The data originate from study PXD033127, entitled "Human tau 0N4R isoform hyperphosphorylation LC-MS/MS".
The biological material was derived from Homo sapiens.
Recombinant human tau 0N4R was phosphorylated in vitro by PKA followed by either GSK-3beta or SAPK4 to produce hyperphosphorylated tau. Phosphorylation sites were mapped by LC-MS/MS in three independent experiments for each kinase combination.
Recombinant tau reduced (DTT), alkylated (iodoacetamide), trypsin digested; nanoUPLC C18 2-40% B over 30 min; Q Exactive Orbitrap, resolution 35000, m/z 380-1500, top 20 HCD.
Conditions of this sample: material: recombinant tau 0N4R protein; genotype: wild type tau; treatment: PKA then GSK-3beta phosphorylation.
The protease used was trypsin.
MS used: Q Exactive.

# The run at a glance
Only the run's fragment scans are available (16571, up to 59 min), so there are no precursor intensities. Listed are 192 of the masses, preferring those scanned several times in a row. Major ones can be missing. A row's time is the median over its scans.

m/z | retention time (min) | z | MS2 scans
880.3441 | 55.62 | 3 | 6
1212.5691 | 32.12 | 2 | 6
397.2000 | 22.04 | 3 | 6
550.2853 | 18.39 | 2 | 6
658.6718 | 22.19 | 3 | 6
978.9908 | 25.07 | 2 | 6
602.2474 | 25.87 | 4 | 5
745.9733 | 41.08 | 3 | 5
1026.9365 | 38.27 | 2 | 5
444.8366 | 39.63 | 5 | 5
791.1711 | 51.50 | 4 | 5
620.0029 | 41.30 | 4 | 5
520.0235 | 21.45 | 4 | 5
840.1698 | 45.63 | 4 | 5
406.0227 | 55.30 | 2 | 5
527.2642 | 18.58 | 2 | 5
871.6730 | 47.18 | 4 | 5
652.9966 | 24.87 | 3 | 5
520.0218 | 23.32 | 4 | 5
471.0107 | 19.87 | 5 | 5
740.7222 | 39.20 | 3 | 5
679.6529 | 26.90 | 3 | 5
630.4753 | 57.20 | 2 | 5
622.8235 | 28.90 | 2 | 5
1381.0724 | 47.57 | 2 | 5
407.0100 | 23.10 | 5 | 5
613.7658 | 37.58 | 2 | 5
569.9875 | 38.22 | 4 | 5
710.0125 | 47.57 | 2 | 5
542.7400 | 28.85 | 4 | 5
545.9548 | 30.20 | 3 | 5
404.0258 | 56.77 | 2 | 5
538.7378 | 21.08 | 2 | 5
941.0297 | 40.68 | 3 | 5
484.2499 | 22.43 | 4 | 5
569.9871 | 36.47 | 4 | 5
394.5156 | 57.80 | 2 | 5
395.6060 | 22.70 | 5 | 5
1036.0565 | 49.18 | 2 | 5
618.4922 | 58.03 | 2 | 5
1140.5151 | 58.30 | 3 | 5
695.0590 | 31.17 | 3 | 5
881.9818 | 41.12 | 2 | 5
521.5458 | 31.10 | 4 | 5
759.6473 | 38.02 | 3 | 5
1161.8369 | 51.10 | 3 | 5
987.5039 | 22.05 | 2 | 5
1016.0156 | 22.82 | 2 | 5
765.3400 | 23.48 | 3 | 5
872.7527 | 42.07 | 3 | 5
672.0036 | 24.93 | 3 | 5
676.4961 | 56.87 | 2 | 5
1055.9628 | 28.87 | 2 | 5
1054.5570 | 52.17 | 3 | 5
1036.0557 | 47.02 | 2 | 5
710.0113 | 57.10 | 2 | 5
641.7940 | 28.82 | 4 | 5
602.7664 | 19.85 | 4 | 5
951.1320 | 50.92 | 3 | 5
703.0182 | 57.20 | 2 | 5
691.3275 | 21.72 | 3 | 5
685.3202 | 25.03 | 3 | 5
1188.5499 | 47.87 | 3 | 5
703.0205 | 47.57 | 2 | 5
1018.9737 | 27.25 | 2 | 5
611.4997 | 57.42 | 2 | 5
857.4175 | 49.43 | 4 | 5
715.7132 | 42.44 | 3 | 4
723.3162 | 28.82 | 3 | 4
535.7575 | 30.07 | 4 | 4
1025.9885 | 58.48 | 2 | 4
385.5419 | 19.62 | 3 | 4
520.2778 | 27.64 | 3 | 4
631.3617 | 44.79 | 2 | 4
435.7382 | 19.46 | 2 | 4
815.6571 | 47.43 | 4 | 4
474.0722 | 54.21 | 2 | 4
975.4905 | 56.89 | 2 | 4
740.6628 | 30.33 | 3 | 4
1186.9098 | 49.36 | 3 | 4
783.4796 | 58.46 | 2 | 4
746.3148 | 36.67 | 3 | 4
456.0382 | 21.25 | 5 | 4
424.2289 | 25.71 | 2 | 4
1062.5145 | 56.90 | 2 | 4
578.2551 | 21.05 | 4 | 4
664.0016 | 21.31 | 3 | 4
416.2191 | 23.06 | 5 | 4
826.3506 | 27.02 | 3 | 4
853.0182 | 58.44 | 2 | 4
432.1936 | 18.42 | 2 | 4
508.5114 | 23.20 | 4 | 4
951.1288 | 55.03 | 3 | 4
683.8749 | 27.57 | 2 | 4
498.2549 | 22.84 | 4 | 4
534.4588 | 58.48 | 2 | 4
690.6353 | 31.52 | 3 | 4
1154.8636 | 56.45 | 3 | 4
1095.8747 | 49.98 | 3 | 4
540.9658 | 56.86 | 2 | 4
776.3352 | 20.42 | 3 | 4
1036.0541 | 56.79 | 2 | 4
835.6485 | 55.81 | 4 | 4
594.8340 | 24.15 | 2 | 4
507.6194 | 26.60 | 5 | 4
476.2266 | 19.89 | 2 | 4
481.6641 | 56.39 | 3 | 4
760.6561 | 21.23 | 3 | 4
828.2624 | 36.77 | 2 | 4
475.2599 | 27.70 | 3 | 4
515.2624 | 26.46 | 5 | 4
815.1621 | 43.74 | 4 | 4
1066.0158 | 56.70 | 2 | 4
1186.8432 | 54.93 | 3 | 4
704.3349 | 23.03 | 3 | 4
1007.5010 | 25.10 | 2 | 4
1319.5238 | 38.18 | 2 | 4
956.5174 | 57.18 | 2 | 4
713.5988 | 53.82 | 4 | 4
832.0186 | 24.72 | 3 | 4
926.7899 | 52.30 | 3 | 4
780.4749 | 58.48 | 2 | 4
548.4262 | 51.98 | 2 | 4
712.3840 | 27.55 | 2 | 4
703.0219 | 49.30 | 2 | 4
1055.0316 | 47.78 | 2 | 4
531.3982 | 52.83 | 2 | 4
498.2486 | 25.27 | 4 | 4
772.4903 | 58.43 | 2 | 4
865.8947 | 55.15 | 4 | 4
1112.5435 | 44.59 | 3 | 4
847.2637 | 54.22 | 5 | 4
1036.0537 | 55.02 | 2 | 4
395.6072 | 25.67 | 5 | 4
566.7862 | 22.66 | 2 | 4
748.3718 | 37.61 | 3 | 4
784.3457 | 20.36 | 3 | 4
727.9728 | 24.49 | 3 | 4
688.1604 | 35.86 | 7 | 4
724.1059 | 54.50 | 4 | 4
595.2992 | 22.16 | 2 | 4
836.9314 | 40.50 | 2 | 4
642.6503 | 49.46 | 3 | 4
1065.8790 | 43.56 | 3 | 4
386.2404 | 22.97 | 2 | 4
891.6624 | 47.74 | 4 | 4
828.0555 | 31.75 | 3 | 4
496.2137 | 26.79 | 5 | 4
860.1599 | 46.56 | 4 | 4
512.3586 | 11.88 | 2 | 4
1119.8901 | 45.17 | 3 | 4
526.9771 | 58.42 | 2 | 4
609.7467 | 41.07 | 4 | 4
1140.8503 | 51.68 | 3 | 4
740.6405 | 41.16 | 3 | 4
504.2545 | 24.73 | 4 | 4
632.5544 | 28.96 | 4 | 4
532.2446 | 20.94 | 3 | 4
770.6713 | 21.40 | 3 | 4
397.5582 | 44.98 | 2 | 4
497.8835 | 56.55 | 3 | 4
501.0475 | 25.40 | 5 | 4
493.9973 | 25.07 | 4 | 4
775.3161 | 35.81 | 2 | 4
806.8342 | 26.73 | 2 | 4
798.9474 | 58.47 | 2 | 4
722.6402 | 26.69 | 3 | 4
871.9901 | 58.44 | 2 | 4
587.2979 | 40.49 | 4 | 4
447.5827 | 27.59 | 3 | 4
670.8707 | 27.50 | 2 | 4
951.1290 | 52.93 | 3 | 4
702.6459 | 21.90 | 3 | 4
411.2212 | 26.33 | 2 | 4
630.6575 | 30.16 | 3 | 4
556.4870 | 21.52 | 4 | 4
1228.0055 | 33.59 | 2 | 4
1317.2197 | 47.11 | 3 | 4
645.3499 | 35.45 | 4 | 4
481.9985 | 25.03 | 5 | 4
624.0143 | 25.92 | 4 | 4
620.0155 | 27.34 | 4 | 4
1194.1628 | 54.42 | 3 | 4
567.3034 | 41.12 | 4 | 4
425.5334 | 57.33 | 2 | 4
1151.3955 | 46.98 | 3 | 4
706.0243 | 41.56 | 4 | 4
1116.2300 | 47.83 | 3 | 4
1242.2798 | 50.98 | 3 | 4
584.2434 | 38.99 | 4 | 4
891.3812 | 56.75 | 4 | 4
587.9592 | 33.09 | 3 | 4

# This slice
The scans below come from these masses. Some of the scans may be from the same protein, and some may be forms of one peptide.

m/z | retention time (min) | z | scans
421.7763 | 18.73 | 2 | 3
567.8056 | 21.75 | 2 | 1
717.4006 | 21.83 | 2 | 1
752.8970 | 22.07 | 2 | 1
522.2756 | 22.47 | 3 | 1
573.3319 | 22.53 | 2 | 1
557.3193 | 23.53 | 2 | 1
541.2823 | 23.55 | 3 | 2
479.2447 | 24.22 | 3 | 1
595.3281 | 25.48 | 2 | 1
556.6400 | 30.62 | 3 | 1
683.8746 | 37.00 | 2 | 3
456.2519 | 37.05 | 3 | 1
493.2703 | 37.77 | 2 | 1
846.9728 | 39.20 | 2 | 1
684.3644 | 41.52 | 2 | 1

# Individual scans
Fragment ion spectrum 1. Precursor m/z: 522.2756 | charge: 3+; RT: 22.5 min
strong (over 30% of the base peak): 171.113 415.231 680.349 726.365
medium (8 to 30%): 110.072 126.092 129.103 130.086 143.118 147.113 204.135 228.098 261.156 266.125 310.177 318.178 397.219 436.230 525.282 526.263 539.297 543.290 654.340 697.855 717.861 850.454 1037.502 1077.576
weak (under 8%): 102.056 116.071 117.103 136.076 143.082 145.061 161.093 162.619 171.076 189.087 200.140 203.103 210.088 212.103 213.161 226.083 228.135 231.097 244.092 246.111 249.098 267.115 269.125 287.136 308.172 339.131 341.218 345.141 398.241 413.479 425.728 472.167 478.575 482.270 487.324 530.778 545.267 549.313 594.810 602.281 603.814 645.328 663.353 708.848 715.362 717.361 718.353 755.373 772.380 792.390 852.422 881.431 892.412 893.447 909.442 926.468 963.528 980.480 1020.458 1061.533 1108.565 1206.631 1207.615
Interpreted peaks:
mz,ion
102.056,imm. E
110.072,imm. H
126.092,imm. K(ac)-NH3
129.103,y1-H2O
130.086,y1-NH3
143.118,a2
145.061,GS internal
147.113,y1
161.093,ST-CO internal
171.076,ST-H2O internal
171.113,b2
189.087,ST internal
200.140,NL-CO internal
203.103,TE-CO internal
204.135,y2
212.103,PGG internal
226.083,EN-H2O internal
228.135,NL internal
231.097,TE internal
244.092,EN internal
261.156,y3
266.125,HQ internal
269.125,PGGG internal
308.172,K[+42.0106]H internal
318.178,y4
345.141,TEN internal
398.241,NLK[+42.0106] internal
415.231,y5
425.728,y8²⁺
436.230,K[+42.0106]HQ internal
482.270,y9²⁺
526.263,y6-NH3
530.778,y10-NH3²⁺
539.297,y10²⁺
543.290,y6
549.313,LK[+42.0106]HQ internal
594.810,y11-H2O²⁺
602.281,b6
603.814,y11²⁺
654.340,y12²⁺
680.349,y7
697.855,y13²⁺
715.362,b7
717.361,y14-H2O²⁺
726.365,y14²⁺
850.454,y8
1077.576,y10
1206.631,y11
Leading candidate: IGSTENLK[+42.0106]HQPGGGK (0.90)
Source protein: Microtubule-associated protein tau (MAPT, P10636)

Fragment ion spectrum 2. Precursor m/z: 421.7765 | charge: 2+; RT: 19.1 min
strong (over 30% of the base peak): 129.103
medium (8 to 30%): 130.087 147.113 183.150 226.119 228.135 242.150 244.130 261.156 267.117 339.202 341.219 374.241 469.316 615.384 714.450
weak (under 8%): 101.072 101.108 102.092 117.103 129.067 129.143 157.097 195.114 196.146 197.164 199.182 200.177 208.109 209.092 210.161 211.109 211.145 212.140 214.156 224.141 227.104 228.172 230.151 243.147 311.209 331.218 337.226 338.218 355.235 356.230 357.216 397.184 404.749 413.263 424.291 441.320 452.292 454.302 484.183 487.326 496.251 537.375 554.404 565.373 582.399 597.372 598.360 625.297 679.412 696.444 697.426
Interpreted peaks:
mz,ion
101.072,imm. Q
101.108,a1
129.103,y1-H2O
130.087,y1-NH3
147.113,y1
200.177,a2
210.161,b2-H2O
211.145,b2-NH3
214.156,QI-CO internal
228.135,VQ internal
228.172,b2
242.150,QI internal
243.147,y2-H2O
244.130,y2-NH3
261.156,y2
338.218,b3-H2O
339.202,b3-NH3
341.219,VQI internal
355.235,QII internal
356.230,b3
357.216,y3-NH3
374.241,y3
413.263,p-NH3²⁺
441.320,a4
452.292,b4-NH3
454.302,VQII internal
469.316,b4
487.326,y4
554.404,a5
565.373,b5-NH3
582.399,b5
598.360,y5-NH3
615.384,y5
679.412,b6-NH3
696.444,b6
697.426,y6-NH3
714.450,y6
Leading candidate: KVQIINK (0.99)
Source protein: Microtubule-associated protein tau (MAPT, P10636)

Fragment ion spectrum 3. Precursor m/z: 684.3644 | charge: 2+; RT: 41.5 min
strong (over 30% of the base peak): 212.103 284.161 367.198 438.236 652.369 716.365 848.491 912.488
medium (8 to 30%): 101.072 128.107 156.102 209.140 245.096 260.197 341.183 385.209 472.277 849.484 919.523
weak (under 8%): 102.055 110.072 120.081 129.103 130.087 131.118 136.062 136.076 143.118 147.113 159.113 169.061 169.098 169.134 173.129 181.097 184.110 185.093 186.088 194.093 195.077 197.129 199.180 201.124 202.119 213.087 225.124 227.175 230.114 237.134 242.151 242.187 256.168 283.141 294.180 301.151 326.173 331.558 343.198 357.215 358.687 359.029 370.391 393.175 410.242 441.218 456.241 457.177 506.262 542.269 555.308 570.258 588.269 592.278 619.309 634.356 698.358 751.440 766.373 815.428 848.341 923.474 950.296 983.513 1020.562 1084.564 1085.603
Interpreted peaks:
mz,ion
101.072,imm. Q
128.107,a1
129.103,y1-H2O
130.087,y1-NH3
147.113,y1
156.102,b1
169.098,AP internal
169.134,PV-CO internal
185.093,PD-CO internal
197.129,PV internal
202.119,QT-CO internal
212.103,QT-H2O internal
213.087,PD internal
230.114,QT internal
242.187,y2-H2O
245.096,PM[+15.9949] internal
256.168,a2
260.197,y2
283.141,QTA-H2O internal
284.161,b2
294.180,PVP internal
301.151,QTA internal
326.173,PDL internal
357.215,a3
358.687,y6²⁺
367.198,b3-H2O
385.209,b3
438.236,b4-H2O
441.218,PVPM[+15.9949] internal
457.177,PM[+15.9949]PD internal
472.277,y4
570.258,PM[+15.9949]PDL internal
619.309,y5
634.356,b6-H2O
652.369,b6
698.358,y6-H2O
716.365,y6
751.440,y7-CH4SO
815.428,y7
848.491,y8-CH4SO
912.488,y8
919.523,y9-CH4SO
1084.564,y10
Leading candidate: [+42.0106]-LQTAPVPM[+15.9949]PDLK (0.90)
Source protein: Microtubule-associated protein tau (MAPT, P10636)

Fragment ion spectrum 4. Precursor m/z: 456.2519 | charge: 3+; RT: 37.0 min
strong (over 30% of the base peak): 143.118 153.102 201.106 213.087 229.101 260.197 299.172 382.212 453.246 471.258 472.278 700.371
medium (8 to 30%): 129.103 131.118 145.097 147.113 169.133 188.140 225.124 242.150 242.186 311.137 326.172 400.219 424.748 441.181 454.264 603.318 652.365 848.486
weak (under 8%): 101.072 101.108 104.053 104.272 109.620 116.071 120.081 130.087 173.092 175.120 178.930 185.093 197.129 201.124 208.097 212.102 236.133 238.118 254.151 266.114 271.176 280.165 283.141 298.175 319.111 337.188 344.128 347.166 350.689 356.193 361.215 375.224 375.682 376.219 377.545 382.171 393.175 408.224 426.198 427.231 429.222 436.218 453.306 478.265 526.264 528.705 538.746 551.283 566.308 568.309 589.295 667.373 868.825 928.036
Compared with scan 3, the neutral mass is about 0.98 Da lighter. Recurring here: scan 3's y1, y2 and y4.
Interpreted peaks:
mz,ion
101.072,imm. Q
101.108,imm. K
104.053,imm. M
129.103,y1-H2O
130.087,y1-NH3
143.118,a1
145.097,TA-CO internal
147.113,y1
169.133,PV-CO internal
173.092,TA internal
185.093,PD-CO internal
197.129,PV internal
201.106,PM-CO internal
213.087,PD internal
229.101,PM internal
242.186,y2-H2O
260.197,y2
271.176,a2
299.172,b2
326.172,PDL internal
344.128,MPD internal
350.689,y6²⁺
375.224,y3
382.212,b3-H2O
400.219,b3
441.181,PMPD internal
453.246,b4-H2O
454.264,y4-H2O
471.258,b4
472.278,y4
551.283,b5-NH3
568.309,b5
603.318,y5
667.373,b6
700.371,y6
Leading candidate: [+57.0215]-LQTAPVPMPDLK (0.75) or anything else (0.25)
Source protein: Microtubule-associated protein tau (MAPT, P10636), if the peptide is right

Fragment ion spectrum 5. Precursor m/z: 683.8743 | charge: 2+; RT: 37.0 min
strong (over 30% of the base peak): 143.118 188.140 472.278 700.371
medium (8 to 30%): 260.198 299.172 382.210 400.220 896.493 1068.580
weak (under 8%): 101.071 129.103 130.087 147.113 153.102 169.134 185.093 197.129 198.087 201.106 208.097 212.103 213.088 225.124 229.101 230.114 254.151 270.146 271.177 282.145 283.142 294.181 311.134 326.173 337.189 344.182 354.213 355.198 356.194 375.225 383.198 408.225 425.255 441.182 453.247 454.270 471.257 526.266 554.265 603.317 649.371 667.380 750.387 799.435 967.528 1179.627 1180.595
Relative to scan 3, the neutral mass is about 0.98 Da lighter. The peaks in common include that scan's y1, y2 and y4.
Interpreted peaks:
mz,ion
101.071,imm. Q
129.103,y1-H2O
130.087,y1-NH3
143.118,a1
147.113,y1
169.134,PV-CO internal
185.093,PD-CO internal
197.129,PV internal
201.106,PM-CO internal
212.103,QT-H2O internal
213.088,PD internal
229.101,PM internal
230.114,QT internal
260.198,y2
270.146,TAP internal
271.177,a2
282.145,b2-NH3
294.181,PVP internal
299.172,b2
326.173,PDL internal
375.225,y3
382.210,b3-H2O
400.220,b3
441.182,PMPD internal
453.247,b4-H2O
454.270,y4-H2O
471.257,b4
472.278,y4
554.265,PMPDL internal
603.317,y5
649.371,b6-H2O
667.380,b6
700.371,y6
799.435,y7
896.493,y8
967.528,y9
1068.580,y10
Leading candidate: [+57.0215]-LQTAPVPMPDLK (0.70) or anything else (0.30)
Source protein: Microtubule-associated protein tau (MAPT, P10636), if the peptide is right

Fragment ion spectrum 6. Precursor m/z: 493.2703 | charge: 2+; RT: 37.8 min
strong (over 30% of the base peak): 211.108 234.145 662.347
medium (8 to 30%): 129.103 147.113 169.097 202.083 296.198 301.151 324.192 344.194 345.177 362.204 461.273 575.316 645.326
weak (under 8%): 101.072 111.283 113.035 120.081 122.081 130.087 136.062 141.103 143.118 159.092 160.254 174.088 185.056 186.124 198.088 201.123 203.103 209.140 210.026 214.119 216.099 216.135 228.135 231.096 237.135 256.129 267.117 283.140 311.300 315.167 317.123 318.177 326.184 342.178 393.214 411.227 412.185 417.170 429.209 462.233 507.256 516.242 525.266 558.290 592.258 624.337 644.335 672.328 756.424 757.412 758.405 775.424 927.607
Interpreted peaks:
mz,ion
101.072,imm. Q
129.103,y1-H2O
130.087,y1-NH3
147.113,y1
174.088,SN-CO internal
186.124,NV-CO internal
198.088,QS-H2O internal
201.123,LS internal
202.083,SN internal
211.108,b2
214.119,NV internal
216.099,QS internal
216.135,y2-H2O
228.135,VQ internal
234.145,y2
283.140,SNV-H2O internal
296.198,a3
301.151,SNV internal
315.167,LSN internal
324.192,b3
342.178,NVQ internal
344.194,y3-H2O
345.177,y3-NH3
362.204,y3
393.214,b4-H2O
411.227,b4
412.185,D[-18.0106]LSN internal
429.209,SNVQ internal
461.273,y4
507.256,b5-H2O
525.266,b5
558.290,y5-NH3
575.316,y5
624.337,b6
644.335,y6-H2O
645.326,y6-NH3
662.347,y6
758.405,y7-NH3
Leading candidate: LD[-18.0106]LSNVQSK (0.85) or anything else (0.15)
Source protein: Microtubule-associated protein tau (MAPT, P10636)

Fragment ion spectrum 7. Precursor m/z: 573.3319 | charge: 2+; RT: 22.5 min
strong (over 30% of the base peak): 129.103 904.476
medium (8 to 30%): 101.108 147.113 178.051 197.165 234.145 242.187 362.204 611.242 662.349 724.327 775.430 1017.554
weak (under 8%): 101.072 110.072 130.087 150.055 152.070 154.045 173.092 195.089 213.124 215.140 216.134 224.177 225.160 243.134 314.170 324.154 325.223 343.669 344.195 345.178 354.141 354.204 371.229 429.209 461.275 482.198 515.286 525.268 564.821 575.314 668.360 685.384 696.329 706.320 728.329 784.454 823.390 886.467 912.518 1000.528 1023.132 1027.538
Interpreted peaks: nothing assigned
Leading candidate: none found

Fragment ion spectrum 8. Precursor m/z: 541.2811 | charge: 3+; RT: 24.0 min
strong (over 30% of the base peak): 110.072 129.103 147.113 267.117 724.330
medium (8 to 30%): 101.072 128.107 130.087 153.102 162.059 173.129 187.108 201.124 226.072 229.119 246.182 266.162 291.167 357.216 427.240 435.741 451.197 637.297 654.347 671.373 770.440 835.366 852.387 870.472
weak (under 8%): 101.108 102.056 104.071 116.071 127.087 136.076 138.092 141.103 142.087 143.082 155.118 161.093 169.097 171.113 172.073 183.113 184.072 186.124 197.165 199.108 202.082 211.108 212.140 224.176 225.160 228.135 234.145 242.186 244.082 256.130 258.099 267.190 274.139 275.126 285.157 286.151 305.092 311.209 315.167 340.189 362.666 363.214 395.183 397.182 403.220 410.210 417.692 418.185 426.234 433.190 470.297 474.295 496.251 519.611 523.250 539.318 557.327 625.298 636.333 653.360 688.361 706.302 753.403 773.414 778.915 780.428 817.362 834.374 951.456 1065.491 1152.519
Interpreted peaks:
mz,ion
101.072,imm. Q
101.108,a1
129.103,y1-H2O
130.087,y1-NH3
147.113,y1
224.176,b2-H2O
225.160,b2-NH3
234.145,y2
242.186,b2
274.139,y3-NH3
291.167,y3
305.092,C[+57.0215]GS internal
315.167,LSN internal
340.189,b3-NH3
357.216,b3
362.666,y6²⁺
417.692,y7-H2O²⁺
418.185,y7-NH3²⁺
433.190,y4-H2O
451.197,y4
470.297,b4
539.318,b5-H2O
557.327,b5
637.297,y5
653.360,b6-H2O
654.347,b6-NH3
671.373,b6
724.330,y6
770.440,b7
834.374,y7-H2O
835.366,y7-NH3
852.387,y7
951.456,y8
1065.491,y9
Leading candidate: KLDLSNVQSK[+58.0055]C[+57.0215]GSK (0.75) or anything else (0.25)
Source protein: Microtubule-associated protein tau (MAPT, P10636), if the peptide is right

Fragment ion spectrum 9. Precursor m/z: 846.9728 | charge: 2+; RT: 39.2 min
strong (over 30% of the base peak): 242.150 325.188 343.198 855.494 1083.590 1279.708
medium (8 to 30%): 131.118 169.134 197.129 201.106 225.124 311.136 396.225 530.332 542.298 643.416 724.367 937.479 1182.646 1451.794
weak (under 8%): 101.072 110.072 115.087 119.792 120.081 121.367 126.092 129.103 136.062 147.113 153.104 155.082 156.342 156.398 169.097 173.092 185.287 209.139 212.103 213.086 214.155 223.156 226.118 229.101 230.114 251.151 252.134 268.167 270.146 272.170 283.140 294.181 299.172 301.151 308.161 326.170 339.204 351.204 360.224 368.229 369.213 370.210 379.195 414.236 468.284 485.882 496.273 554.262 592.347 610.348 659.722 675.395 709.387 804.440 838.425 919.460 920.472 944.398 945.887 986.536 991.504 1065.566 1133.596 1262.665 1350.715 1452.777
Interpreted peaks:
mz,ion
101.072,imm. Q
126.092,imm. K(ac)-NH3
129.103,y1-H2O
147.113,y1
155.082,TA-H2O internal
169.097,AP internal
169.134,PV-CO internal
173.092,TA internal
197.129,PV internal
201.106,PM-CO internal
212.103,QT-H2O internal
213.086,PD internal
214.155,a2
225.124,b2-NH3
229.101,PM internal
230.114,QT internal
242.150,b2
252.134,TAP-H2O internal
268.167,APV internal
270.146,TAP internal
283.140,QTA-H2O internal
294.181,PVP internal
301.151,QTA internal
325.188,b3-H2O
326.170,b3-NH3
343.198,b3
360.224,y3
369.213,TAPV internal
396.225,b4-H2O
414.236,b4
530.332,y4
542.298,y9²⁺
554.262,PMPDL internal
592.347,b6-H2O
643.416,y5
709.387,PDLK[+42.0106]NV internal
724.367,PMPDLK[+42.0106] internal
855.494,y7
986.536,y8
1083.590,y9
1182.646,y10
1279.708,y11
1451.794,y13
Leading candidate: LQTAPVPMPDLK[+42.0106]NVK (0.90)
Source protein: Microtubule-associated protein tau (MAPT, P10636)

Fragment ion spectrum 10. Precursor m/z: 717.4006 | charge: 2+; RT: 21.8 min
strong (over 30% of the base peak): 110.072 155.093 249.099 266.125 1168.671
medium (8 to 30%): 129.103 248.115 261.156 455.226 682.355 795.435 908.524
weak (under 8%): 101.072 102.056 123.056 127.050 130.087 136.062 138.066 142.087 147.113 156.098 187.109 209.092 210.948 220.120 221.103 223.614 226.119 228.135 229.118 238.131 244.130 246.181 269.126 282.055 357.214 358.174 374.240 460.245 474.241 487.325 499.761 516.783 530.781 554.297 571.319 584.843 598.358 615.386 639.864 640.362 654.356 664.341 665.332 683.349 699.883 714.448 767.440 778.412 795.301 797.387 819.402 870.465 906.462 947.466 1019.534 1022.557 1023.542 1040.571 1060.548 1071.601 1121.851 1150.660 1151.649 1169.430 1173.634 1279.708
Compared with scan 2, this peptide measures about 591.25 Da heavier. Shared peaks include that scan's y1, y2, y3, y4, y5 and y6. Moved by the same mass: that scan's b2 to 819.402 (b8 here), b3 to 947.466 (b9 here), b4 to 1060.548 (b10 here), b5 to 1173.634 (b11 here).
Interpreted peaks:
mz,ion
101.072,imm. Q
110.072,imm. H
129.103,y1-H2O
130.087,y1-NH3
147.113,y1
226.119,QP internal
228.135,VQ internal
238.131,a2
244.130,y2-NH3
248.115,b2-H2O
249.099,b2-NH3
261.156,y2
266.125,b2
269.126,PGGG internal
357.214,y3-NH3
358.174,GGGK[+58.0055] internal
374.240,y3
455.226,PGGGK[+58.0055] internal
474.241,b9²⁺
487.325,y4
530.781,b10²⁺
554.297,PGGGK[+58.0055]V internal
584.843,y11²⁺
598.358,y5-NH3
615.386,y5
640.362,y12-NH3²⁺
714.448,y6
819.402,b8
947.466,b9
1060.548,b10
1071.601,y10
1151.649,y11-NH3
1168.671,y11
1173.634,b11
1279.708,y12-NH3
Leading candidate: HQPGGGK[+58.0055]VQIINK (0.70) or anything else (0.30)
Source protein: Microtubule-associated protein tau (MAPT, P10636), if the peptide is right

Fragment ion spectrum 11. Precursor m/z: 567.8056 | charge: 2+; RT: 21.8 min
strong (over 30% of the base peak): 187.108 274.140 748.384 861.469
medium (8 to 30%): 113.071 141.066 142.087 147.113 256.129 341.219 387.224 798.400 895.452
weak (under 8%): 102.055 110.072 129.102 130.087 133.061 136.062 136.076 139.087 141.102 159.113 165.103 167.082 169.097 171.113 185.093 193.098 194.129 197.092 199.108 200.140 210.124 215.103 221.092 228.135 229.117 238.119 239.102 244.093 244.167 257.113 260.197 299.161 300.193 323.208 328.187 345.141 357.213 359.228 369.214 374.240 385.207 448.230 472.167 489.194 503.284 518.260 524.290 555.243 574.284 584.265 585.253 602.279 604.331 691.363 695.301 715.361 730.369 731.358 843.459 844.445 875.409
Interpreted peaks:
mz,ion
102.055,imm. E
129.102,y1-H2O
130.087,y1-NH3
147.113,y1
171.113,IG internal
200.140,NL-CO internal
228.135,NL internal
244.093,EN internal
256.129,b2-H2O
257.113,b2-NH3
260.197,y2
274.140,b2
300.193,K[+58.0055]I internal
345.141,TEN internal
357.213,y3-NH3
359.228,a3
369.214,b3-H2O
374.240,y3
387.224,b3
503.284,y4
524.290,y9²⁺
604.331,y5
691.363,y6
730.369,y7-H2O
731.358,y7-NH3
748.384,y7
843.459,y8-H2O
844.445,y8-NH3
861.469,y8
875.409,b8
Leading candidate: SK[+58.0055]IGSTENLK (0.75) or anything else (0.25)
Source protein: Microtubule-associated protein tau (MAPT, P10636), if the peptide is right

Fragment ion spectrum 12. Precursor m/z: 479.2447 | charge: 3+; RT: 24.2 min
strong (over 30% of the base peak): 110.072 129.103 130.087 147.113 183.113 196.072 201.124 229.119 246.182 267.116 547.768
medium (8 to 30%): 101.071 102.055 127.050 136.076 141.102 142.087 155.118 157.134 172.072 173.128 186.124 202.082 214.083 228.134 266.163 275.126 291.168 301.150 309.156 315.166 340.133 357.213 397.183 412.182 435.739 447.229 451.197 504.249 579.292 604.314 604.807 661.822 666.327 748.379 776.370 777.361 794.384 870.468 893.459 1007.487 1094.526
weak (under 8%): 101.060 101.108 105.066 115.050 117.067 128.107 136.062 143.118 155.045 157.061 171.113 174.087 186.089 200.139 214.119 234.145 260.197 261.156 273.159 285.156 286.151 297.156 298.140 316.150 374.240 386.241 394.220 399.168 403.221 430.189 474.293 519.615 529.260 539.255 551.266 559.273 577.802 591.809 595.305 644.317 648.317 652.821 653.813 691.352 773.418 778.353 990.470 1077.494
Interpreted peaks:
mz,ion
101.071,imm. Q
101.108,imm. K
129.103,y1-H2O
130.087,y1-NH3
147.113,y1
174.087,SN-CO internal
186.124,NV-CO internal
200.139,VQ-CO internal
201.124,a2
202.082,SN internal
214.119,NV internal
228.134,VQ internal
229.119,b2
234.145,y2
273.159,y3-H2O
291.168,y3
297.156,LSN-H2O internal
298.140,DLS-H2O internal
301.150,SNV internal
315.166,LSN internal
316.150,DLS internal
447.229,y8²⁺
451.197,y4
504.249,y9²⁺
539.255,y10-NH3²⁺
547.768,y10²⁺
579.292,y5
595.305,y11-H2O²⁺
604.314,y11²⁺
648.317,y6-H2O
652.821,y12-H2O²⁺
661.822,y12²⁺
666.327,y6
776.370,y7-H2O
777.361,y7-NH3
794.384,y7
893.459,y8
990.470,y9-NH3
1007.487,y9
1077.494,y10-NH3
1094.526,y10
Leading candidate: LDLSNVQSKC[+57.0215]GSK (0.99)
Source protein: Microtubule-associated protein tau (MAPT, P10636)

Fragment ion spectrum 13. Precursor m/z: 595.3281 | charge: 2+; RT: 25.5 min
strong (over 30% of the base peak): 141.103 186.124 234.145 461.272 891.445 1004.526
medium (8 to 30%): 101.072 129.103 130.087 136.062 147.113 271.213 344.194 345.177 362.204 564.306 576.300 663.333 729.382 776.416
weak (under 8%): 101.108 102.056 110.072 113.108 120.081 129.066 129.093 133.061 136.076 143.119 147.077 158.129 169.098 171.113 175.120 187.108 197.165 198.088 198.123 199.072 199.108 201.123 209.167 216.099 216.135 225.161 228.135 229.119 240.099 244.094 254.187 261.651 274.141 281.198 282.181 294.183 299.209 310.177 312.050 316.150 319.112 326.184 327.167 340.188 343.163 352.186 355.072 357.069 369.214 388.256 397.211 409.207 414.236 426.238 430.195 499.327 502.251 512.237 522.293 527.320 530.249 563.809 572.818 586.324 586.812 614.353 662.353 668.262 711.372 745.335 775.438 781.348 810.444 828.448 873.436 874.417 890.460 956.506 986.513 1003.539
Compared with scan 6, this peptide measures about 204.12 Da heavier. The peaks in common include scan 6's y1, y2, y3, y4 and y6. Moved by the same mass: scan 6's b5 to 729.382 (b6 here), b6 to 828.448 (b7 here).
Interpreted peaks:
mz,ion
101.072,imm. Q
101.108,imm. K
129.103,y1-H2O
130.087,y1-NH3
147.113,y1
216.135,y2-H2O
234.145,y2
282.181,b2-H2O
316.150,DLS internal
344.194,y3-H2O
345.177,y3-NH3
362.204,y3
397.211,b3-H2O
414.236,LSNV internal
430.195,DLSN internal
461.272,y4
586.324,p-H2O²⁺
586.812,p-NH3²⁺
662.353,y6
711.372,b6-H2O
729.382,b6
775.438,y7
810.444,b7-H2O
828.448,b7
873.436,y8-NH3
890.460,y8
956.506,b8
986.513,y9-NH3
1003.539,y9
Leading candidate: K[+58.0055]LDLSNVQSK (0.75) or anything else (0.25)
Source protein: Microtubule-associated protein tau (MAPT, P10636), if the peptide is right

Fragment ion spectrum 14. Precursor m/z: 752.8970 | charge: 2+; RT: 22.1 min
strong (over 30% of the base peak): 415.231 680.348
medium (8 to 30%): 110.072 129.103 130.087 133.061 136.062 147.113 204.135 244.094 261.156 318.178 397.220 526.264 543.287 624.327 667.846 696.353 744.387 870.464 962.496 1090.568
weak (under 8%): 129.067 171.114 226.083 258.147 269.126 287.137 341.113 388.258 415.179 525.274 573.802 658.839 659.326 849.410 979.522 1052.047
Against scan 1, this peptide measures about 60.03 Da lighter. The peaks in common include that scan's b2, y1, y2, y3, y4, y5, y6 and y7. Moved by the same mass, divided by the ion's charge: that scan's y11²⁺ to 573.802, y12²⁺ to 624.327, y13²⁺ to 667.846, y14²⁺ to 696.353.
Interpreted peaks:
mz,ion
110.072,imm. H
129.103,y1-H2O
130.087,y1-NH3
147.113,y1
171.114,b2
204.135,y2
226.083,E[-18.0106]N internal
258.147,b3
261.156,y3
269.126,PGGG internal
318.178,y4
415.231,y5
526.264,y6-NH3
543.287,y6
573.802,y11²⁺
624.327,y12²⁺
658.839,y13-H2O²⁺
659.326,y13-NH3²⁺
667.846,y13²⁺
680.348,y7
696.353,y14²⁺
744.387,p-NH3²⁺
962.496,b9
1090.568,b10
Leading candidate: IGSTE[-18.0106]NLKHQPGGGK (0.75) or IGST[-18.0106]ENLKHQPGGGK (0.15) or anything else (0.10)
Positional isomers that this scan does not fully resolve.
Source protein: Microtubule-associated protein tau (MAPT, P10636)

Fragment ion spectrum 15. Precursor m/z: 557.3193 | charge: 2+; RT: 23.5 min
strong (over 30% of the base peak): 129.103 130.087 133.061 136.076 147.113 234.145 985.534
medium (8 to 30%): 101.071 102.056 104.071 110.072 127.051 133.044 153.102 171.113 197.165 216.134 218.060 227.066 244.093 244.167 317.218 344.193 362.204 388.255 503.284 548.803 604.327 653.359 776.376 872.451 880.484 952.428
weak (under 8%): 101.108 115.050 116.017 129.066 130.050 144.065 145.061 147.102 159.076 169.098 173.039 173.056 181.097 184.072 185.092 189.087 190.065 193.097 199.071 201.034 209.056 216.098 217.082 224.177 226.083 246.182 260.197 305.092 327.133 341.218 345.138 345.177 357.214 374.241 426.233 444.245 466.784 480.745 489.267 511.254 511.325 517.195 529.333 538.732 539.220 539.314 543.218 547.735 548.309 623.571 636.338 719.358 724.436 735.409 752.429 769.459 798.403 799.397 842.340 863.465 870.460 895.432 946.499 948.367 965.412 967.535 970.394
Compared with scan 6, the neutral mass is about 128.10 Da heavier. The peaks in common include scan 6's y1, y2 and y3. Moved by the same mass: scan 6's b4 to 539.314 (b5 here), b5 to 653.359 (b6 here), b6 to 752.429 (b7 here).
Interpreted peaks:
mz,ion
101.071,imm. Q
101.108,a1
129.103,y1-H2O
130.087,y1-NH3
147.113,y1
216.134,y2-H2O
224.177,b2-H2O
234.145,y2
344.193,y3-H2O
345.177,y3-NH3
357.214,b3
362.204,y3
444.245,y4-NH3
511.325,a5
539.314,b5
548.309,p-H2O²⁺
548.803,p-NH3²⁺
636.338,b6-NH3
653.359,b6
724.436,a7
735.409,b7-NH3
752.429,b7
863.465,b8-NH3
872.451,y8
880.484,b8
967.535,b9
985.534,y9
Leading candidate: KLDLS[-18.0106]NVQSK (0.80) or anything else (0.20)
Source protein: Microtubule-associated protein tau (MAPT, P10636), if the peptide is right

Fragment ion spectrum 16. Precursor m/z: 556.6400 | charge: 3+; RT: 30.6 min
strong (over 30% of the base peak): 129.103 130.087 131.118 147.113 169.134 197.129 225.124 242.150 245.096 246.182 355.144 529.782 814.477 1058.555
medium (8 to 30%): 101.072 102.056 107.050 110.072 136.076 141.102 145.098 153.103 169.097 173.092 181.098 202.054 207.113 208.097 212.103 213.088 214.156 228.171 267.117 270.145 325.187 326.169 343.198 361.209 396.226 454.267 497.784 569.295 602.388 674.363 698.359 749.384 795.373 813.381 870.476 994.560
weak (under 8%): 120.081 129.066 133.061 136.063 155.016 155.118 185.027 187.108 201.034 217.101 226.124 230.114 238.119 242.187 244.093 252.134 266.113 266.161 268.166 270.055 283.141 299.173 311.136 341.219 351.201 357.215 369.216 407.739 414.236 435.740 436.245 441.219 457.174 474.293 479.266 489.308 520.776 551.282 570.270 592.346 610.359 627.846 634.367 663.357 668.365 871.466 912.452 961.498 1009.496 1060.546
Compared with scan 9, the neutral mass is about 25.03 Da lighter. Recurring here: that scan's b2, b3, b4 and y1. Shifted by that mass, divided by the ion's charge: scan 9's y8 to 961.498, y9 to 1058.555, y9²⁺ to 529.782.
Interpreted peaks:
mz,ion
101.072,imm. Q
129.103,y1-H2O
130.087,y1-NH3
147.113,y1
214.156,a2
225.124,b2-NH3
226.124,b2-NH3+i
228.171,y2-H2O
242.150,b2
246.182,y2
252.134,TAP-H2O internal
268.166,APV internal
270.145,TAP internal
325.187,b3-H2O
326.169,b3-NH3
343.198,b3
357.215,DLK internal
361.209,y3
369.216,TAPV internal
396.226,b4-H2O
407.739,y7²⁺
414.236,b4
441.219,PVPM[+15.9949] internal
454.267,PDLK internal
457.174,PM[+15.9949]PD internal
489.308,y4
497.784,y9-CH4SO²⁺
520.776,y9-H2O²⁺
529.782,y9²⁺
569.295,PDLKN[+0.9840] internal
592.346,b6-H2O
602.388,y5
610.359,b6
627.846,y11²⁺
663.357,y12²⁺
668.365,PDLKN[+0.9840]V internal
698.359,PM[+15.9949]PDLK internal
814.477,y7
961.498,y8
994.560,y9-CH4SO
1058.555,y9
Leading candidate: LQTAPVPM[+15.9949]PDLKN[+0.9840]VK (0.98)
Source protein: Microtubule-associated protein tau (MAPT, P10636)

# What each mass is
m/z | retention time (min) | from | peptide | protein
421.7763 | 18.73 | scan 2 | KVQIINK | MAPT
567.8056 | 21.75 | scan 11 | SK[+58.0055]IGSTENLK (uncertain) | MAPT, if the peptide is right
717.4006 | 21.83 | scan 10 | HQPGGGK[+58.0055]VQIINK (uncertain) | MAPT, if the peptide is right
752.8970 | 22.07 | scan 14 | IGSTE[-18.0106]NLKHQPGGGK (site uncertain) | MAPT
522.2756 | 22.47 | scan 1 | IGSTENLK[+42.0106]HQPGGGK | MAPT
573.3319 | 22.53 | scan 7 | unassigned | -
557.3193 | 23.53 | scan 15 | KLDLS[-18.0106]NVQSK (uncertain) | MAPT, if the peptide is right
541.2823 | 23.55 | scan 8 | KLDLSNVQSK[+58.0055]C[+57.0215]GSK (uncertain) | MAPT, if the peptide is right
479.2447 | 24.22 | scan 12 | LDLSNVQSKC[+57.0215]GSK | MAPT
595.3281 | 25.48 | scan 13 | K[+58.0055]LDLSNVQSK (uncertain) | MAPT, if the peptide is right
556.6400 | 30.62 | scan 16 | LQTAPVPM[+15.9949]PDLKN[+0.9840]VK | MAPT
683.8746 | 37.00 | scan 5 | [+57.0215]-LQTAPVPMPDLK (uncertain) | MAPT, if the peptide is right
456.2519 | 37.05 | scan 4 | [+57.0215]-LQTAPVPMPDLK (uncertain) | MAPT, if the peptide is right
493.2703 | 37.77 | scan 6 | LD[-18.0106]LSNVQSK | MAPT
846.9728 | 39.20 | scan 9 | LQTAPVPMPDLK[+42.0106]NVK | MAPT
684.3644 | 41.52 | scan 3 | [+42.0106]-LQTAPVPM[+15.9949]PDLK | MAPT

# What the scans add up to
- Scans 1, 2, 3, 6, 9, 12, 14 and 16: 6 peptides of Microtubule-associated protein tau (MAPT, P10636). These scans cover residues 560-574, 577-597 and 599-611 of its 758 residues. Scans 4, 5, 8, 10, 11, 13 and 15 may belong here too.